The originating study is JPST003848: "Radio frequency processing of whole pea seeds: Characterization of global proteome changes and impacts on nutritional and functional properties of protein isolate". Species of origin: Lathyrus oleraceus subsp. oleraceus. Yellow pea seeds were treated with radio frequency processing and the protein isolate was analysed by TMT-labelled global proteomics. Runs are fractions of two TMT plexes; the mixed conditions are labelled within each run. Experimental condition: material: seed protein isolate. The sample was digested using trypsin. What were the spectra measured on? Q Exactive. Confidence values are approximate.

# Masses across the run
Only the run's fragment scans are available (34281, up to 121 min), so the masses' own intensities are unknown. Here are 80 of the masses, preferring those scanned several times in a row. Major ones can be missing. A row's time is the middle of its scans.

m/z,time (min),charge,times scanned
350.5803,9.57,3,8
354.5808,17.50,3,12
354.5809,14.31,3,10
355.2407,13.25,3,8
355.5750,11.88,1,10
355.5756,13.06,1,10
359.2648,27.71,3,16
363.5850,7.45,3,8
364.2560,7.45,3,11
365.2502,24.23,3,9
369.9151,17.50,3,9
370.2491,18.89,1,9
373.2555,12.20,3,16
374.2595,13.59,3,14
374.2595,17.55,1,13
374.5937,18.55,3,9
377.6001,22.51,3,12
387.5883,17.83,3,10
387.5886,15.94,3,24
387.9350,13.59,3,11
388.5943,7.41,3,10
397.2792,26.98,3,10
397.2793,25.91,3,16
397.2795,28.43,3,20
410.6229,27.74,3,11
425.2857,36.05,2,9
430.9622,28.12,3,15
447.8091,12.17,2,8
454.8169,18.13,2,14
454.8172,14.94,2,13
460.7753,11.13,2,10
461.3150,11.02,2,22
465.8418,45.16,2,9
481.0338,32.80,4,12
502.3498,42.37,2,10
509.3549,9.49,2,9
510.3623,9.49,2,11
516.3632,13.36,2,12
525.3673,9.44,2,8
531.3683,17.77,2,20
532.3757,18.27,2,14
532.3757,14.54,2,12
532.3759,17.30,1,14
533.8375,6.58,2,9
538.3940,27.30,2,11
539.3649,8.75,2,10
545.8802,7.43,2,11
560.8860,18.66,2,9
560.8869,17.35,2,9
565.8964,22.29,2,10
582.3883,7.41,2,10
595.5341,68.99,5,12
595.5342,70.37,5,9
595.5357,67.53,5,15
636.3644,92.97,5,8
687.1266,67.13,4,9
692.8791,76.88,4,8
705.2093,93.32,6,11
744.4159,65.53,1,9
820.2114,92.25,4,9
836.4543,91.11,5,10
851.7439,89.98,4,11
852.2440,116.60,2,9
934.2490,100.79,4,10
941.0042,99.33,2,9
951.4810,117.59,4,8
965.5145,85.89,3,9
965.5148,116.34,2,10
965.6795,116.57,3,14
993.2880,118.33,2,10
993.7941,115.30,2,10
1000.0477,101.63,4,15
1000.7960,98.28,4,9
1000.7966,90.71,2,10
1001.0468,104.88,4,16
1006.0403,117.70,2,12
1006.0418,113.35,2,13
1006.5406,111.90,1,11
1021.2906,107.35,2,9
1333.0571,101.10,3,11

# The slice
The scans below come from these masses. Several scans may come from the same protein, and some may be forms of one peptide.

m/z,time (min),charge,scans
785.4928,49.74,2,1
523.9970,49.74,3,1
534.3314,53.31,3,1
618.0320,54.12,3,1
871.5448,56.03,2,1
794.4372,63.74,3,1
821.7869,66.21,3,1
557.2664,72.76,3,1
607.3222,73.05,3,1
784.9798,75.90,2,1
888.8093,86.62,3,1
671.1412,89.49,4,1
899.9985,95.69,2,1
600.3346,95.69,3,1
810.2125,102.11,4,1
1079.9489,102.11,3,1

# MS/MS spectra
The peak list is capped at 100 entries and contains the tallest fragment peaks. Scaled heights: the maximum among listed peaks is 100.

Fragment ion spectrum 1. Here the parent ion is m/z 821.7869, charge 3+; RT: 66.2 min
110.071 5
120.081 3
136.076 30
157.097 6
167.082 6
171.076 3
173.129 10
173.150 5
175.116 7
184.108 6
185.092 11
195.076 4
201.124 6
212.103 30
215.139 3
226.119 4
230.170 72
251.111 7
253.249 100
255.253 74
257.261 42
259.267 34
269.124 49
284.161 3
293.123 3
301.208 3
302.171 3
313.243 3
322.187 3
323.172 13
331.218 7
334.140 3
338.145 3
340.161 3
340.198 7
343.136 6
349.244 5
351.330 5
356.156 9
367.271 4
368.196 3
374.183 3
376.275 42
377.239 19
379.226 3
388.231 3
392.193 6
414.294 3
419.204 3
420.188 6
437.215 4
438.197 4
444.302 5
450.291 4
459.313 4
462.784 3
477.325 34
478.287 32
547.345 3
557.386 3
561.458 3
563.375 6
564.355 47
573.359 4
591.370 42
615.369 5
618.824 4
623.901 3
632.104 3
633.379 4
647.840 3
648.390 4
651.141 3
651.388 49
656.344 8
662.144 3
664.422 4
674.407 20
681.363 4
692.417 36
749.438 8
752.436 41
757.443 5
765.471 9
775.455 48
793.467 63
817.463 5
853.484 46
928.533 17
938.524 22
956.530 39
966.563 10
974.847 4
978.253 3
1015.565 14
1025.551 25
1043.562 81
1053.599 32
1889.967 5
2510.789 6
Peak identities: 120.081 -> immonium F, 136.076 -> immonium Y, 157.097 -> int. GV, 167.082 -> int. SP-H2O, 173.129 -> int. SI-CO, 184.108 -> int. PN-CO, 185.092 -> int. SP, 201.124 -> int. SI, 212.103 -> int. PN, 215.139 -> int. TL, 230.170 -> whole tag, 269.124 -> int. PNG, 284.161 -> int. SIT-H2O, 302.171 -> int. SIT, 349.244 -> a1, 356.156 -> int. SPNG, 368.196 -> int. PNGV, 376.275 -> y1, 377.239 -> b1, 450.291 -> a2, 459.313 -> y2-H2O, 477.325 -> y2, 478.287 -> b2, 563.375 -> a3, 564.355 -> y3, 573.359 -> b3-H2O, 591.370 -> b3, 633.379 -> y4-H2O, 651.388 -> y4, 664.422 -> a4, 674.407 -> b4-H2O, 692.417 -> b4, 752.436 -> y5, 765.471 -> a5, 775.455 -> b5-H2O, 793.467 -> b5, 853.484 -> y6, 928.533 -> a6, 938.524 -> b6-H2O, 956.530 -> b6, 966.563 -> y7, 1015.565 -> a7, 1025.551 -> b7-H2O, 1043.562 -> b7, 1053.599 -> y8
Best hit: (tmt)-FTLTTYSPNGVSITTSSTK(tmt)
Confidence: 99%
From: Mitochondrial porin (KIW84_011940, A0A9D5BGC6)

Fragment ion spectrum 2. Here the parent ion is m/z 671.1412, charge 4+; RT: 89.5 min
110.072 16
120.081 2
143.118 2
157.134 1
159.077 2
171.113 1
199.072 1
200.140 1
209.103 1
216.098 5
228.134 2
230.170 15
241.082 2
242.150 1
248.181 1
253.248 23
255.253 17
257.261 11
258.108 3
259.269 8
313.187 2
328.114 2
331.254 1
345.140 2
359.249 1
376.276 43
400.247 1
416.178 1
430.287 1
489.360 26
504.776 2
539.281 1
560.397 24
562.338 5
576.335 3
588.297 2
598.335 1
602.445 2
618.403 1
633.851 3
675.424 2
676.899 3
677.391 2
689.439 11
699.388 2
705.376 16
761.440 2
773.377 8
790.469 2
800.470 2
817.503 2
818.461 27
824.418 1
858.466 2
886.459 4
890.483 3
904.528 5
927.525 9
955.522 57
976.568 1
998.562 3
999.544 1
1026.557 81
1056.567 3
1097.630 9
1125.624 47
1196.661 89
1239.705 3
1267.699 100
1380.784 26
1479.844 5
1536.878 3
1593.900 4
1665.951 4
Peak identities: 110.072 -> immonium H, 120.081 -> immonium F, 143.118 -> int. AV-CO, 159.077 -> int. AS, 171.113 -> int. AV, 209.103 -> int. HA, 216.098 -> int. SQ, 228.134 -> int. GGI, 230.170 -> whole tag, 242.150 -> int. AVA, 258.108 -> int. QE, 313.187 -> int. AVAA, 345.140 -> int. SQE, 359.249 -> y1-NH3, 376.276 -> y1, 400.247 -> y5-H2O²⁺, 416.178 -> int. ASQE, 489.360 -> y2, 504.776 -> b8-H2O²⁺, 560.397 -> y3, 576.335 -> b4, 689.439 -> y4, 705.376 -> b5, 790.469 -> a6, 800.470 -> y5-NH3, 817.503 -> y5, 818.461 -> b6, 904.528 -> y6, 927.525 -> a7, 955.522 -> b7, 998.562 -> a8, 1026.557 -> b8, 1097.630 -> a9, 1125.624 -> b9, 1196.661 -> b10, 1239.705 -> a11, 1267.699 -> b11, 1380.784 -> b12, 1479.844 -> b13, 1536.878 -> b14, 1593.900 -> b15
Best hit: (tmt)-FGAAELHAVAALVGGIASQEAIK(tmt)
Confidence: 99%
From: NEDD8-activating enzyme E1 regulatory subunit (KIW84_075411, A0A9D4VTM4)

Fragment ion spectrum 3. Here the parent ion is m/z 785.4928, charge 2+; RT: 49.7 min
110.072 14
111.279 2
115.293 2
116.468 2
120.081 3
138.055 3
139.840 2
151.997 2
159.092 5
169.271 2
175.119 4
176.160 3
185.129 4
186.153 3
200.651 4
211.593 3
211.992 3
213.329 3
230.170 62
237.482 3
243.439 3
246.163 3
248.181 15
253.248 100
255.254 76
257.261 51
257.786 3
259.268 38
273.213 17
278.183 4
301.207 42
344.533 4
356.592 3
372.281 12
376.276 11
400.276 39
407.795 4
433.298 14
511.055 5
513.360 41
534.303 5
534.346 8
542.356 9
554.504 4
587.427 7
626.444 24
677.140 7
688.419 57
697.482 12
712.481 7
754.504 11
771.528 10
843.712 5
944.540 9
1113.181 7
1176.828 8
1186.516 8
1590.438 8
Peak identities: 230.170 -> whole tag, 273.213 -> a1, 301.207 -> b1, 372.281 -> a2, 376.276 -> y1, 400.276 -> b2, 433.298 -> y2, 513.360 -> b3, 534.346 -> y3, 626.444 -> b4, 688.419 -> y5, 697.482 -> b5, 754.504 -> b6, 944.540 -> y8
Best hit: (tmt)-AVLLAGQPGTGK(tmt)
Confidence: 99%
From: RuvB-like helicase (KIW84_032514, A0A9D4XTH2)

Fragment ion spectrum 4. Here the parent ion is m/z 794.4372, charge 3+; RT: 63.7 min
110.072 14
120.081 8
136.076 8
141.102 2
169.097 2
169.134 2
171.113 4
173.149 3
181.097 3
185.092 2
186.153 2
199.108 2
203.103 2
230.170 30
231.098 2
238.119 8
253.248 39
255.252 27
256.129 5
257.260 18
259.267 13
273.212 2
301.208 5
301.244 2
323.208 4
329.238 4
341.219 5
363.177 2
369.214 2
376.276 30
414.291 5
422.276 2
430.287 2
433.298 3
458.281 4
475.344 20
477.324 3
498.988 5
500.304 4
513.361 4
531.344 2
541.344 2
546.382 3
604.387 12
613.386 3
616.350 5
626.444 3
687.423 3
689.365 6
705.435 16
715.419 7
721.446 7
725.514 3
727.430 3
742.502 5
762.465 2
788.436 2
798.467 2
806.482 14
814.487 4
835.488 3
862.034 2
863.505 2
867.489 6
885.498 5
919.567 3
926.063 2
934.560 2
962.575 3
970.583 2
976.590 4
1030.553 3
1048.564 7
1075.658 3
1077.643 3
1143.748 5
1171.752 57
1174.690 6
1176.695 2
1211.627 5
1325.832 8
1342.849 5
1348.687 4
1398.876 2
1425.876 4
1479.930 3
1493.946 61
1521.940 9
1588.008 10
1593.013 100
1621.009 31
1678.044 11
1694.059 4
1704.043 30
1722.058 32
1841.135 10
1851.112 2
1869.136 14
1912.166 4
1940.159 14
Peak identities: 110.072 -> immonium H, 120.081 -> immonium F, 136.076 -> immonium Y, 230.170 -> whole tag, 376.276 -> y1, 477.324 -> y2, 500.304 -> b3, 613.386 -> b4, 721.446 -> y4, 727.430 -> b5, 788.436 -> precursor-H2O³⁺, 798.467 -> b6, 835.488 -> y5, 867.489 -> b7-H2O, 885.498 -> b7, 934.560 -> y6, 1030.553 -> b8-H2O, 1048.564 -> b8, 1211.627 -> b9, 1348.687 -> b10
Best hit: (tmt)-GNVLNASYYHVVNPFTK(tmt)
Confidence: 90%
From: Mitochondrial porin (KIW84_011940, A0A9D5BGC6)
Probably mixed in: (tmt)-AIVIVTVTEGK(tmt) (2+), giving 414.291 -> b2, 433.298 -> y2, 513.361 -> b3, 626.444 -> b4, 725.514 -> b5, 863.505 -> y6, 962.575 -> y7, 1075.658 -> y8

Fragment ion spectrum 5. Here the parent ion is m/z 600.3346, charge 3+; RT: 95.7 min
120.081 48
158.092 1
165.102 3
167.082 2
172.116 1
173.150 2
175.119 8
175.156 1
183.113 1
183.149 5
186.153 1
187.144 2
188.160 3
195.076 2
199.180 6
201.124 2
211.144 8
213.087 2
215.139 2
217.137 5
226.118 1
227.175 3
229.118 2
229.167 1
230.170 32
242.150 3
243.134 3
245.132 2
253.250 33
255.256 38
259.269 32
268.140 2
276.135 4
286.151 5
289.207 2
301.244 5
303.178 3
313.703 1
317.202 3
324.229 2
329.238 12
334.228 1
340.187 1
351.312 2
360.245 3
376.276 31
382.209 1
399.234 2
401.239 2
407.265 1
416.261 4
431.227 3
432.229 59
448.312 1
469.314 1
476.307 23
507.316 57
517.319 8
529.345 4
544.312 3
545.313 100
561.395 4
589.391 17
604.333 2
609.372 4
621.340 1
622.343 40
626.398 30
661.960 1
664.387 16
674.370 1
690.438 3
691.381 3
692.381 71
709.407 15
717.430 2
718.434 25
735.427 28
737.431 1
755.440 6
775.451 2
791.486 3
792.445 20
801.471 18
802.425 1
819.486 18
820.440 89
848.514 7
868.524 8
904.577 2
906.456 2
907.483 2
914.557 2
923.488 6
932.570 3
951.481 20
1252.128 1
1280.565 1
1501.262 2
Peak identities: 120.081 -> immonium F, 199.180 -> int. LL-CO, 201.124 -> int. DL-CO, 217.137 -> int. ML-CO, 227.175 -> int. LL, 229.118 -> int. DL, 230.170 -> whole tag, 245.132 -> int. ML, 276.135 -> int. FQ, 289.207 -> a1, 317.202 -> b1, 376.276 -> y1, 432.229 -> b2, 507.316 -> y2, 517.319 -> a3, 545.313 -> b3, 604.333 -> y3-H2O, 622.343 -> y3, 664.387 -> a4, 674.370 -> b4-H2O, 692.381 -> b4, 735.427 -> y4, 792.445 -> a5, 802.425 -> b5-H2O, 820.440 -> b5, 848.514 -> y5, 923.488 -> a6, 951.481 -> b6
Best hit: (tmt)-SDLFQMLLDMK(tmt)
Confidence: 99%
From: Aspartate-semialdehyde dehydrogenase-like protein (KIW84_032772, A0A9D4XWN3)

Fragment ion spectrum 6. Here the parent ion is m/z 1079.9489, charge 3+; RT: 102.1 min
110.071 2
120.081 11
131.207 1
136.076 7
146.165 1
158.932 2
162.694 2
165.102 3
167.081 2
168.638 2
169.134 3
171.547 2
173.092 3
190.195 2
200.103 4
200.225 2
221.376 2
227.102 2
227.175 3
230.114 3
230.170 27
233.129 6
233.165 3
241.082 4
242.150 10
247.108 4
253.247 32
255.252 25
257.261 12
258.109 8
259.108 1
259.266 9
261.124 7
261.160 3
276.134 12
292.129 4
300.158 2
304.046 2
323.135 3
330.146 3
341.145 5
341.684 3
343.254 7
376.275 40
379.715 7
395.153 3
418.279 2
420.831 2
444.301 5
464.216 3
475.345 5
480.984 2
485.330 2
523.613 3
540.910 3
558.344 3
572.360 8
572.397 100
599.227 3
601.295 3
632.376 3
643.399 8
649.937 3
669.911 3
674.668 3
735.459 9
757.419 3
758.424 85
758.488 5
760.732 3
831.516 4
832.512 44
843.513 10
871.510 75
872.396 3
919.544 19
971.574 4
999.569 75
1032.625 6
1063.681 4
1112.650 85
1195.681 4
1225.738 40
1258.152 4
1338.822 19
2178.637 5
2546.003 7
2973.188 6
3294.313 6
Peak identities: 120.081 -> immonium F, 136.076 -> immonium Y, 173.092 -> int. TA, 200.103 -> int. QA, 227.175 -> int. LL, 230.114 -> int. TQ, 230.170 -> whole tag, 233.129 -> int. PY-CO, 233.165 -> int. LF-CO, 242.150 -> int. IQ, 258.109 -> int. QE, 261.124 -> int. PY, 261.160 -> int. LF, 276.134 -> int. FQ, 292.129 -> int. QY, 300.158 -> int. ADI, 343.254 -> b1, 376.275 -> y1, 444.301 -> b2, 464.216 -> int. TAQY, 475.345 -> y2, 572.360 -> b3, 572.397 -> y3, 643.399 -> b4, 735.459 -> y4, 758.424 -> b5, 832.512 -> y5, 843.513 -> a6, 871.510 -> b6, 919.544 -> y6, 971.574 -> a7, 999.569 -> b7, 1032.625 -> y7, 1112.650 -> b8, 1195.681 -> y8, 1225.738 -> b9, 1338.822 -> b10
Best hit: (tmt)-ITQADIQLLLFQETAQYLSPYPVK(tmt)
Confidence: 99%
From: Dolichyl-diphosphooligosaccharide--protein glycosyltransferase subunit 1 (KIW84_050278, A0A9D4WIR9)

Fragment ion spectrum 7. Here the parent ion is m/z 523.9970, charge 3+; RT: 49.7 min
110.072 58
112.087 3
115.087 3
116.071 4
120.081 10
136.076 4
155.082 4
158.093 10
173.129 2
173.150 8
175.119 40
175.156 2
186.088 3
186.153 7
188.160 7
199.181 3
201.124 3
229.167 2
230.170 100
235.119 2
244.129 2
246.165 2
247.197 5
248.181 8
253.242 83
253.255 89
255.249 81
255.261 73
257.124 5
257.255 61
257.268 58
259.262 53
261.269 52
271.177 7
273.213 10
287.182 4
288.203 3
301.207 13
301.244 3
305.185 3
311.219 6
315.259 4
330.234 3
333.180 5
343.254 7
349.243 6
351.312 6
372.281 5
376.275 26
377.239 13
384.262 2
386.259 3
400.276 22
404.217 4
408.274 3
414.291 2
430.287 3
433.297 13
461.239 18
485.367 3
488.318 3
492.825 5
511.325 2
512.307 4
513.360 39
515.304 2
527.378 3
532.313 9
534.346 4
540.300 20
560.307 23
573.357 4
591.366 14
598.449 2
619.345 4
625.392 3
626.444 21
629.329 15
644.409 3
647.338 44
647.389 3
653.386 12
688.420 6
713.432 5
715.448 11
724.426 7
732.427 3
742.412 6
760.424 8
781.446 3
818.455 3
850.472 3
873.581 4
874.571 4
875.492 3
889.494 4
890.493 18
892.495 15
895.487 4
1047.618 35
Same neutral mass as scan 3, in a different charge state and at about the same time. Recurring here: that scan's b1, b2, b3, b4, y1, y2, y3 and y5.
Peak identities: 230.170 -> whole tag, 273.213 -> a1, 287.182 -> y4-H2O²⁺, 301.207 -> b1, 372.281 -> a2, 376.275 -> y1, 400.276 -> b2, 433.297 -> y2, 485.367 -> a3, 513.360 -> b3, 534.346 -> y3, 573.357 -> y4-H2O, 591.366 -> y4, 598.449 -> a4, 626.444 -> b4, 688.420 -> y5
Best hit: (tmt)-AVLLAGQPGTGK(tmt)
Confidence: 90%
From: RuvB-like helicase (KIW84_032514, A0A9D4XTH2)

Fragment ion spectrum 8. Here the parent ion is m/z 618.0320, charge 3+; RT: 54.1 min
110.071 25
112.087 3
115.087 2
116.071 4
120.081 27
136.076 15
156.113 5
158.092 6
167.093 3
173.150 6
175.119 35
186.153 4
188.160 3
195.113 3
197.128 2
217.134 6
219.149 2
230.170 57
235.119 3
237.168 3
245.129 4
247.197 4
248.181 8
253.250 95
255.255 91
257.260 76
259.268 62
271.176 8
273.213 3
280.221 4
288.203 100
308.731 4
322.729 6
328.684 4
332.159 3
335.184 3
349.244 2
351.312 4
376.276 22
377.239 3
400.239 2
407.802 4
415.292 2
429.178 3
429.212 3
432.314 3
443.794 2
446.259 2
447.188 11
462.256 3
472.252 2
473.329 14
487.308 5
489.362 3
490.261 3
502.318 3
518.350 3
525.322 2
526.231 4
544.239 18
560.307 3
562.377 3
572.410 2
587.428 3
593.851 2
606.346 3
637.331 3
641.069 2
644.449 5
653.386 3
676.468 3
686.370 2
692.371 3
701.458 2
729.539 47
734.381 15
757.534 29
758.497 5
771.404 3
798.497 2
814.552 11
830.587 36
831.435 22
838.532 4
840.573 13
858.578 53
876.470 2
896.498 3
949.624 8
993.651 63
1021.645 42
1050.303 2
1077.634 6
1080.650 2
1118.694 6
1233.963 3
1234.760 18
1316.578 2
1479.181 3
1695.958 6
Peak identities: 112.087 -> immonium R-NH3, 120.081 -> immonium F, 136.076 -> immonium Y, 158.092 -> y1-NH3, 175.119 -> y1, 230.170 -> whole tag, 271.176 -> y2-NH3, 288.203 -> y2, 322.729 -> b2²⁺, 332.159 -> int. PFS, 429.212 -> int. PPFS, 447.188 -> int. PFSD, 472.252 -> y4-H2O, 490.261 -> y4, 502.318 -> b5-H2O²⁺, 544.239 -> int. PPFSD, 587.428 -> b1, 637.331 -> y5, 644.449 -> b2, 729.539 -> a3, 734.381 -> y6, 757.534 -> b3, 830.587 -> a4, 831.435 -> y7, 840.573 -> b4-H2O, 858.578 -> b4, 993.651 -> a5, 1021.645 -> b5, 1118.694 -> b6
Best hit: (tmt)-K(tmt)GLTYPPFSDIR
Confidence: 99%
From: Malic enzyme (KIW84_070459, A0A9D4ZTM9)

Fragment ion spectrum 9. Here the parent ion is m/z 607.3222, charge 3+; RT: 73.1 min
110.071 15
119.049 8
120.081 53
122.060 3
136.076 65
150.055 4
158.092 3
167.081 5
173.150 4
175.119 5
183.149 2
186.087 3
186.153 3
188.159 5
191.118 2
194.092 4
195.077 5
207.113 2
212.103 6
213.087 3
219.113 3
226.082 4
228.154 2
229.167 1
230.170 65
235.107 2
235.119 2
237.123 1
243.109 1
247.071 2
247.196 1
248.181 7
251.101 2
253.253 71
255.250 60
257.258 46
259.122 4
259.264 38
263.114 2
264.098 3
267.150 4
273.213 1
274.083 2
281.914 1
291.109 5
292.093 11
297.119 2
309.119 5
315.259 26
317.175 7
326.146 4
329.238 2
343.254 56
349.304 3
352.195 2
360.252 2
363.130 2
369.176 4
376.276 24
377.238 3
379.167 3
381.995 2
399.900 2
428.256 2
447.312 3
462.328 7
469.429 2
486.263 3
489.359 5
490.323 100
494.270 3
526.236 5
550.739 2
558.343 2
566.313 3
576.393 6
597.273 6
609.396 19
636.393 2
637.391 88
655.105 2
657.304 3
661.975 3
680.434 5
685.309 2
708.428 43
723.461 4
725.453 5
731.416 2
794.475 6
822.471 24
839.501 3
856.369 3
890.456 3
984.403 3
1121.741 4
Peak identities: 120.081 -> immonium F, 230.170 -> whole tag, 376.276 -> y1, 379.167 -> b1, 489.359 -> y2, 526.236 -> b2, 576.393 -> y3, 597.273 -> b3, 723.461 -> y4, 984.403 -> b7
Best hit: [+229.1629]-C[+45.9877]FASNGEIFSIK[+229.1629]
Confidence: 50%
From: Polyadenylate-binding protein rbp47c (KIW84_051510, A0A9D4WMN4), if the peptide is right

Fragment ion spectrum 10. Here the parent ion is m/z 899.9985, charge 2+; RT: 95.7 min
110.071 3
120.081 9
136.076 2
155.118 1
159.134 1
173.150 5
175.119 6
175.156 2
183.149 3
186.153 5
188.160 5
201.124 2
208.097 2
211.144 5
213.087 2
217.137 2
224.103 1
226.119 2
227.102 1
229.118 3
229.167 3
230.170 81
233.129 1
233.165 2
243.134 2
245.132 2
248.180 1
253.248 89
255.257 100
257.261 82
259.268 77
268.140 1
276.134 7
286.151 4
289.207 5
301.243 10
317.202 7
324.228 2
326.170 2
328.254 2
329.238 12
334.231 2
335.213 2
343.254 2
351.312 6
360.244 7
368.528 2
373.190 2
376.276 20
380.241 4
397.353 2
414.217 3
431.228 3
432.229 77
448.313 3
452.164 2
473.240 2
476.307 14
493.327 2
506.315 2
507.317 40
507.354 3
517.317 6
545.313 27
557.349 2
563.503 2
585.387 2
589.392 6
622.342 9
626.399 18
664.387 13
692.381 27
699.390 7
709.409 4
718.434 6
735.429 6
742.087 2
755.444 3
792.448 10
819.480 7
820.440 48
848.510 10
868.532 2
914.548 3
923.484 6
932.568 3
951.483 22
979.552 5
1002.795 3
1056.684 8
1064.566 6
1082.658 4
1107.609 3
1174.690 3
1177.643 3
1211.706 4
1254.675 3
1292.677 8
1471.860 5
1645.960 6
The same neutral mass as scan 5, at another charge and at about the same time. The peaks in common include scan 5's b4, b5, b6, y1, y2, y3, y4 and y5.
Peak identities: 120.081 -> immonium F, 230.170 -> whole tag, 289.207 -> a1, 317.202 -> b1, 373.190 -> int. QML, 376.276 -> y1, 414.217 -> b2-H2O, 432.229 -> b2, 473.240 -> int. MLLD, 507.317 -> y2, 517.317 -> a3, 545.313 -> b3, 622.342 -> y3, 664.387 -> a4, 692.381 -> b4, 735.429 -> y4, 792.448 -> a5, 820.440 -> b5, 848.510 -> y5, 923.484 -> a6, 951.483 -> b6, 979.552 -> y6, 1064.566 -> b7, 1107.609 -> y7, 1177.643 -> b8, 1254.675 -> y8, 1292.677 -> b9
Best hit: (tmt)-SDLFQMLLDMK(tmt)
Confidence: 99%
From: Aspartate-semialdehyde dehydrogenase-like protein (KIW84_032772, A0A9D4XWN3)

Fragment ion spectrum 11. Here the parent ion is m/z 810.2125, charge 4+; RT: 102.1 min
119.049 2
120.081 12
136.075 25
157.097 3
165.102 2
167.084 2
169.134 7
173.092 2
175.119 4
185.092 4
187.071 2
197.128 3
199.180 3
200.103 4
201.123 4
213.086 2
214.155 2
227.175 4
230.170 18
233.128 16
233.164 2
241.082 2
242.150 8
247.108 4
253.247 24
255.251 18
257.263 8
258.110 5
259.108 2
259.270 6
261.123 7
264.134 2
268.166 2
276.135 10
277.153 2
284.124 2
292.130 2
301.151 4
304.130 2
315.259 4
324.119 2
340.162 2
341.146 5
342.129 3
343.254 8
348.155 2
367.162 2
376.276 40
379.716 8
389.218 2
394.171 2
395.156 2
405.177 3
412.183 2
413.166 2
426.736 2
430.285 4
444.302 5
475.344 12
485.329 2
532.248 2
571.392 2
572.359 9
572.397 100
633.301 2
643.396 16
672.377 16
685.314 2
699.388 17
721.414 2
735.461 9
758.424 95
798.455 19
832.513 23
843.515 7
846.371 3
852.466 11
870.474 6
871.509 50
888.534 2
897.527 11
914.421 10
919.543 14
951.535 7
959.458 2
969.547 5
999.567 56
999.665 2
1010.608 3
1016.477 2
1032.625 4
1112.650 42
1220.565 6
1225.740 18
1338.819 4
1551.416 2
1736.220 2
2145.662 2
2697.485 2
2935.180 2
The same neutral mass as scan 6, at another charge and at about the same time. Recurring here: that scan's b10, y1, y2, y3, y4, y5, y6 and y7.
Peak identities: 120.081 -> immonium F, 136.075 -> immonium Y, 157.097 -> int. SP-CO, 169.134 -> int. PV-CO, 173.092 -> int. TA, 185.092 -> int. SP, 187.071 -> int. AD, 197.128 -> int. PV, 199.180 -> int. LL-CO, 200.103 -> int. QA, 201.123 -> int. LS, 214.155 -> int. IQ-CO, 227.175 -> int. LL, 230.170 -> whole tag, 233.128 -> int. PY-CO, 242.150 -> int. IQ, 258.110 -> int. QE, 261.123 -> int. PY, 264.134 -> int. QY-CO, 276.135 -> int. FQ, 277.153 -> int. YL, 292.130 -> int. QY, 301.151 -> int. TQA, 315.259 -> a1, 343.254 -> b1, 348.155 -> int. SPY, 376.276 -> y1, 389.218 -> int. LFQ, 405.177 -> int. FQE, 444.302 -> b2, 475.344 -> y2, 572.359 -> b3, 572.397 -> y3, 643.396 -> b4, 699.388 -> y22⁴⁺, 735.461 -> y4, 758.424 -> b5, 832.513 -> y5, 843.515 -> a6, 871.509 -> b6, 919.543 -> y6, 999.567 -> b7, 1032.625 -> y7, 1112.650 -> b8, 1225.740 -> b9, 1338.819 -> b10
Best hit: (tmt)-ITQADIQLLLFQETAQYLSPYPVK(tmt)
Confidence: 99%
From: Dolichyl-diphosphooligosaccharide--protein glycosyltransferase subunit 1 (KIW84_050278, A0A9D4WIR9)

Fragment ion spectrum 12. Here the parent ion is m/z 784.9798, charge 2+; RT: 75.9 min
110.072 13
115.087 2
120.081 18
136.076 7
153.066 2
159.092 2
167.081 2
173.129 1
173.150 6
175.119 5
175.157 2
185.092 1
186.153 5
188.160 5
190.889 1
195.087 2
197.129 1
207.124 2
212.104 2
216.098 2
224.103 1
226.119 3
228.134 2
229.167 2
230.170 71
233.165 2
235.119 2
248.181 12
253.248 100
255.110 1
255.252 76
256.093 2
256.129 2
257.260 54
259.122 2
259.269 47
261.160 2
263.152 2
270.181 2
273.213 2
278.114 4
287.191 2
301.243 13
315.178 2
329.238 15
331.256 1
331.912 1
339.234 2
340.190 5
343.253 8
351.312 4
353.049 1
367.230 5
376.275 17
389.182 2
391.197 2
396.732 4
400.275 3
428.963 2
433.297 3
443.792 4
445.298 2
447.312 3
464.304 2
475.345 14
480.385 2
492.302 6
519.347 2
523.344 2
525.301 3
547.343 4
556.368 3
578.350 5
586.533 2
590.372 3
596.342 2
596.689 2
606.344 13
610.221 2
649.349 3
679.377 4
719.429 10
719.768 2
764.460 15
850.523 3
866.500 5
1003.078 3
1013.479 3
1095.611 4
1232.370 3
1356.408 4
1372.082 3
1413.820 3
Peak identities: 120.081 -> immonium F, 136.076 -> immonium Y, 230.170 -> whole tag, 301.243 -> a1, 329.238 -> b1, 376.275 -> y1, 464.304 -> a2, 475.345 -> y2, 492.302 -> b2, 578.350 -> a3, 590.372 -> y3, 606.344 -> b3, 719.429 -> b4, 850.523 -> y5, 866.500 -> b5
Best hit: (tmt)-VYNLFLDVK(tmt)
Confidence: 99%
From: RuvB-like helicase (KIW84_032514, A0A9D4XTH2)

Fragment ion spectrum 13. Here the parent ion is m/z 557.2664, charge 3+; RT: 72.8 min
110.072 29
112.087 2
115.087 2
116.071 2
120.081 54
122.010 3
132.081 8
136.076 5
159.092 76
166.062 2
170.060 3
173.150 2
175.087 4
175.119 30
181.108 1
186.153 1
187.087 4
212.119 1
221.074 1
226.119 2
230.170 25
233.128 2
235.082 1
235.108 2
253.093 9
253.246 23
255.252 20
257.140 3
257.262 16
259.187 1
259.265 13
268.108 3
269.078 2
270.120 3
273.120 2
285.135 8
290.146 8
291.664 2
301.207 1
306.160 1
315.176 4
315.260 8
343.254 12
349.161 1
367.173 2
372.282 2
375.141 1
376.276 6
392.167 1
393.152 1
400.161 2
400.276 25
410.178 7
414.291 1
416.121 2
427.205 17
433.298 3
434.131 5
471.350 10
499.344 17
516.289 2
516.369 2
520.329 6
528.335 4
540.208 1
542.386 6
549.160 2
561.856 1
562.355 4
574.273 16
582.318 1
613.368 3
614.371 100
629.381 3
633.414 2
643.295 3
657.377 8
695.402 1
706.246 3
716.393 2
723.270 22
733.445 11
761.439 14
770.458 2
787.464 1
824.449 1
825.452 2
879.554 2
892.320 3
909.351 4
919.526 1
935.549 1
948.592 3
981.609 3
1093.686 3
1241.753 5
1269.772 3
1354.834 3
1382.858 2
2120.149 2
Peak identities: 110.072 -> immonium H, 112.087 -> immonium R-NH3, 120.081 -> immonium F, 159.092 -> immonium W, 175.119 -> y1, 230.170 -> whole tag, 253.093 -> int. HD, 257.140 -> int. FH-CO, 273.120 -> y2-NH3, 285.135 -> int. FH, 290.146 -> y2, 315.260 -> a1, 343.254 -> b1, 372.282 -> a2, 400.161 -> int. FHD, 400.276 -> b2, 410.178 -> y3-NH3, 427.205 -> y3, 434.131 -> int. C[+45.9877]FH, 471.350 -> a3, 499.344 -> b3, 549.160 -> int. C[+45.9877]FHD, 574.273 -> y4, 614.371 -> b4, 706.246 -> y5-NH3, 723.270 -> y5, 733.445 -> a5, 761.439 -> b5, 892.320 -> y6-NH3, 909.351 -> y6
Best hit: [+229.1629]-LGVDFWC[+45.9877]FHDR
Confidence: 90%
From: Xylose isomerase (KIW84_040385, A0A9D4XA28)

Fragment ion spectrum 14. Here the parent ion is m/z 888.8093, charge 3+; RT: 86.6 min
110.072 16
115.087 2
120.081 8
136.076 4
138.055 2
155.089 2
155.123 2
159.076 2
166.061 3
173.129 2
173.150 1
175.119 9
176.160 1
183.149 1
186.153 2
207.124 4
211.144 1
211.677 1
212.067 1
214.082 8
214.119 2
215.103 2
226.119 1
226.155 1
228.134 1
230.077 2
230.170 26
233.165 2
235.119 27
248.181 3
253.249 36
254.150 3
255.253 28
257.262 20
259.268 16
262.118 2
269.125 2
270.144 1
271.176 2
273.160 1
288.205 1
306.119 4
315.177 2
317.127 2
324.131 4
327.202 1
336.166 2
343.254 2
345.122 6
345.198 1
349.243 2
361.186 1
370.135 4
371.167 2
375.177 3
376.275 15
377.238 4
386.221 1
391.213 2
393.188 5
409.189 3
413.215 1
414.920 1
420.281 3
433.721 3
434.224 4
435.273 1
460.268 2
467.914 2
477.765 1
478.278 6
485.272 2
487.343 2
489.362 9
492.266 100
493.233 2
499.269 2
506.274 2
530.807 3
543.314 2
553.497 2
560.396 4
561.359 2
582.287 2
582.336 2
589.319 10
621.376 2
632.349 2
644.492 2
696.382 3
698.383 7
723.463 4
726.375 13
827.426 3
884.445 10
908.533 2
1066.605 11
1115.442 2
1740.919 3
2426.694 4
Peak identities: 110.072 -> immonium H, 120.081 -> immonium F, 175.119 -> y1, 230.170 -> whole tag, 271.176 -> y2-NH3, 288.205 -> y2, 327.202 -> int. LVN, 336.166 -> int. PHT, 349.243 -> a1, 361.186 -> int. VNF, 377.238 -> b1, 393.188 -> int. PHTG, 409.189 -> int. NFF, 433.721 -> b6-H2O²⁺, 435.273 -> y3, 492.266 -> b2, 499.269 -> b7²⁺, 506.274 -> int. PHTGL, 582.336 -> y4, 589.319 -> b3, 696.382 -> y5, 698.383 -> a4, 726.375 -> b4, 827.426 -> b5, 884.445 -> b6, 908.533 -> y7, 1066.605 -> y9
Best hit: (tmt)-FDPHTGLLTGTNDGTLVNFFLR
Confidence: 99%
From: UDP-N-acetylglucosamine--dolichyl-phosphate N-acetylglucosaminephosphotransferase (KIW84_062670, A0A9D4W907)

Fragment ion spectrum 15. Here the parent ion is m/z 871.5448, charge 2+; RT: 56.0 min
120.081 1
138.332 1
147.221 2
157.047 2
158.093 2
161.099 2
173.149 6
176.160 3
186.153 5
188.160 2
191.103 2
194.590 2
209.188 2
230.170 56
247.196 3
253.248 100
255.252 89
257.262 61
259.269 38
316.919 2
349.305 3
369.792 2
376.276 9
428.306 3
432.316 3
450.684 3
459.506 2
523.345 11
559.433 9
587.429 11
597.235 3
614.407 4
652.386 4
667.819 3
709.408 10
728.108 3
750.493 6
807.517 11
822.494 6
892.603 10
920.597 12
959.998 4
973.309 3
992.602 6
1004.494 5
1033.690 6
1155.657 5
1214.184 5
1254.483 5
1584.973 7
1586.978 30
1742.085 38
Peak identities: 120.081 -> immonium F, 230.170 -> whole tag, 376.276 -> y1, 523.345 -> y2, 559.433 -> a1, 587.429 -> b1, 652.386 -> y3, 709.408 -> y4, 750.493 -> b2, 807.517 -> b3, 822.494 -> y5, 892.603 -> a4, 920.597 -> b4, 992.602 -> y7, 1033.690 -> b5, 1155.657 -> y8, 1742.085 -> precursor
Best hit: (tmt)-K(tmt)YGLIGEFK(tmt)
Confidence: 99%
From: Xylose isomerase (KIW84_040385, A0A9D4XA28)

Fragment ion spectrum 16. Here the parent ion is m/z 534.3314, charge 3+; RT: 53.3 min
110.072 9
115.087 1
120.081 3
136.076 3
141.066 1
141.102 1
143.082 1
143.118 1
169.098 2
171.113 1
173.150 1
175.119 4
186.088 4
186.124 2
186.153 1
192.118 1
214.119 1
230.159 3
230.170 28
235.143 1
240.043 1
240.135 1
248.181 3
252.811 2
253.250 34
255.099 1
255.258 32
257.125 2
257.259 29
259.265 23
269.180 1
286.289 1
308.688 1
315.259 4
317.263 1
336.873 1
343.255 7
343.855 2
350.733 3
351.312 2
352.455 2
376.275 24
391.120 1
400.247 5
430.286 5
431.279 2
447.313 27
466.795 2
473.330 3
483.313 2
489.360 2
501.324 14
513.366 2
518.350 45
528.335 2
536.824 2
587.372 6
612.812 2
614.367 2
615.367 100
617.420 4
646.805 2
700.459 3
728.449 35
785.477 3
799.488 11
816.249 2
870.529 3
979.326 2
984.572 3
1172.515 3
Peak identities: 115.087 -> int. AA-CO, 143.082 -> int. AA, 143.118 -> int. VA-CO, 171.113 -> int. VA, 186.088 -> int. AN, 186.124 -> int. NV-CO, 214.119 -> int. NV, 230.170 -> whole tag, 257.125 -> int. AAN, 315.259 -> a1, 343.255 -> b1, 376.275 -> y1, 430.286 -> b2, 447.313 -> y2, 473.330 -> a3, 483.313 -> b3-H2O, 501.324 -> b3, 518.350 -> y3, 587.372 -> a4, 615.367 -> b4, 617.420 -> y4, 700.459 -> a5, 728.449 -> b5, 785.477 -> y6-NH3, 799.488 -> b6, 870.529 -> b7, 984.572 -> b8
Best hit: (tmt)-ISANIAANVAAK(tmt)
Confidence: 99%
From: Malic enzyme (KIW84_070459, A0A9D4ZTM9)

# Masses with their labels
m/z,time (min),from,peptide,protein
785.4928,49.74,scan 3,(tmt)-AVLLAGQPGTGK(tmt),RuvB-like helicase (A0A9D4XTH2)
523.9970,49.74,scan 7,(tmt)-AVLLAGQPGTGK(tmt),RuvB-like helicase (A0A9D4XTH2)
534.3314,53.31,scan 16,(tmt)-ISANIAANVAAK(tmt),Malic enzyme (A0A9D4ZTM9)
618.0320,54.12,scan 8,(tmt)-K(tmt)GLTYPPFSDIR,Malic enzyme (A0A9D4ZTM9)
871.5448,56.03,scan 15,(tmt)-K(tmt)YGLIGEFK(tmt),Xylose isomerase (A0A9D4XA28)
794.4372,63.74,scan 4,(tmt)-GNVLNASYYHVVNPFTK(tmt),Mitochondrial porin (A0A9D5BGC6)
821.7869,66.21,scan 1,(tmt)-FTLTTYSPNGVSITTSSTK(tmt),Mitochondrial porin (A0A9D5BGC6)
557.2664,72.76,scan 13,[+229.1629]-LGVDFWC[+45.9877]FHDR,Xylose isomerase (A0A9D4XA28)
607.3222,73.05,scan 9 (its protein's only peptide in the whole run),[+229.1629]-C[+45.9877]FASNGEIFSIK[+229.1629] (uncertain),"Polyadenylate-binding protein rbp47c (A0A9D4WMN4), if the peptide is right (rests on one peptide)"
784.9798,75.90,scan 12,(tmt)-VYNLFLDVK(tmt),RuvB-like helicase (A0A9D4XTH2)
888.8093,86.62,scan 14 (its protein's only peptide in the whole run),(tmt)-FDPHTGLLTGTNDGTLVNFFLR,UDP-N-acetylglucosamine--dolichyl-phosphate N-acetylglucosaminephosphotransferase (A0A9D4W907) (rests on one peptide)
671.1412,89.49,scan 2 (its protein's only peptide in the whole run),(tmt)-FGAAELHAVAALVGGIASQEAIK(tmt),NEDD8-activating enzyme E1 regulatory subunit (A0A9D4VTM4) (rests on one peptide)
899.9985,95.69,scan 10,(tmt)-SDLFQMLLDMK(tmt),Aspartate-semialdehyde dehydrogenase-like protein (A0A9D4XWN3)
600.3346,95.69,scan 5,(tmt)-SDLFQMLLDMK(tmt),Aspartate-semialdehyde dehydrogenase-like protein (A0A9D4XWN3)
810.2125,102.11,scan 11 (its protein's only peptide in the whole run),(tmt)-ITQADIQLLLFQETAQYLSPYPVK(tmt),Dolichyl-diphosphooligosaccharide--protein glycosyltransferase subunit 1 (A0A9D4WIR9) (rests on one peptide)
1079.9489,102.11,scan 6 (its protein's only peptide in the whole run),(tmt)-ITQADIQLLLFQETAQYLSPYPVK(tmt),Dolichyl-diphosphooligosaccharide--protein glycosyltransferase subunit 1 (A0A9D4WIR9) (rests on one peptide)

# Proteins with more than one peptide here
- Scans 1 and 4: 2 peptides of Mitochondrial porin (KIW84_011940, A0A9D5BGC6). These scans cover residues 29-47 and 179-195 of its 276 residues.
- Scans 3, 7 and 12: 2 peptides of RuvB-like helicase (KIW84_032514, A0A9D4XTH2). These scans cover residues 95-106 and 453-461 of its 492 residues.
- Scans 8 and 16: 2 peptides of Malic enzyme (KIW84_070459, A0A9D4ZTM9). These scans cover residues 562-573 and 575-586 of its 619 residues.
- Scans 13 and 15: 2 peptides of Xylose isomerase (KIW84_040385, A0A9D4XA28). These scans cover residues 136-146 and 299-307 of its 479 residues.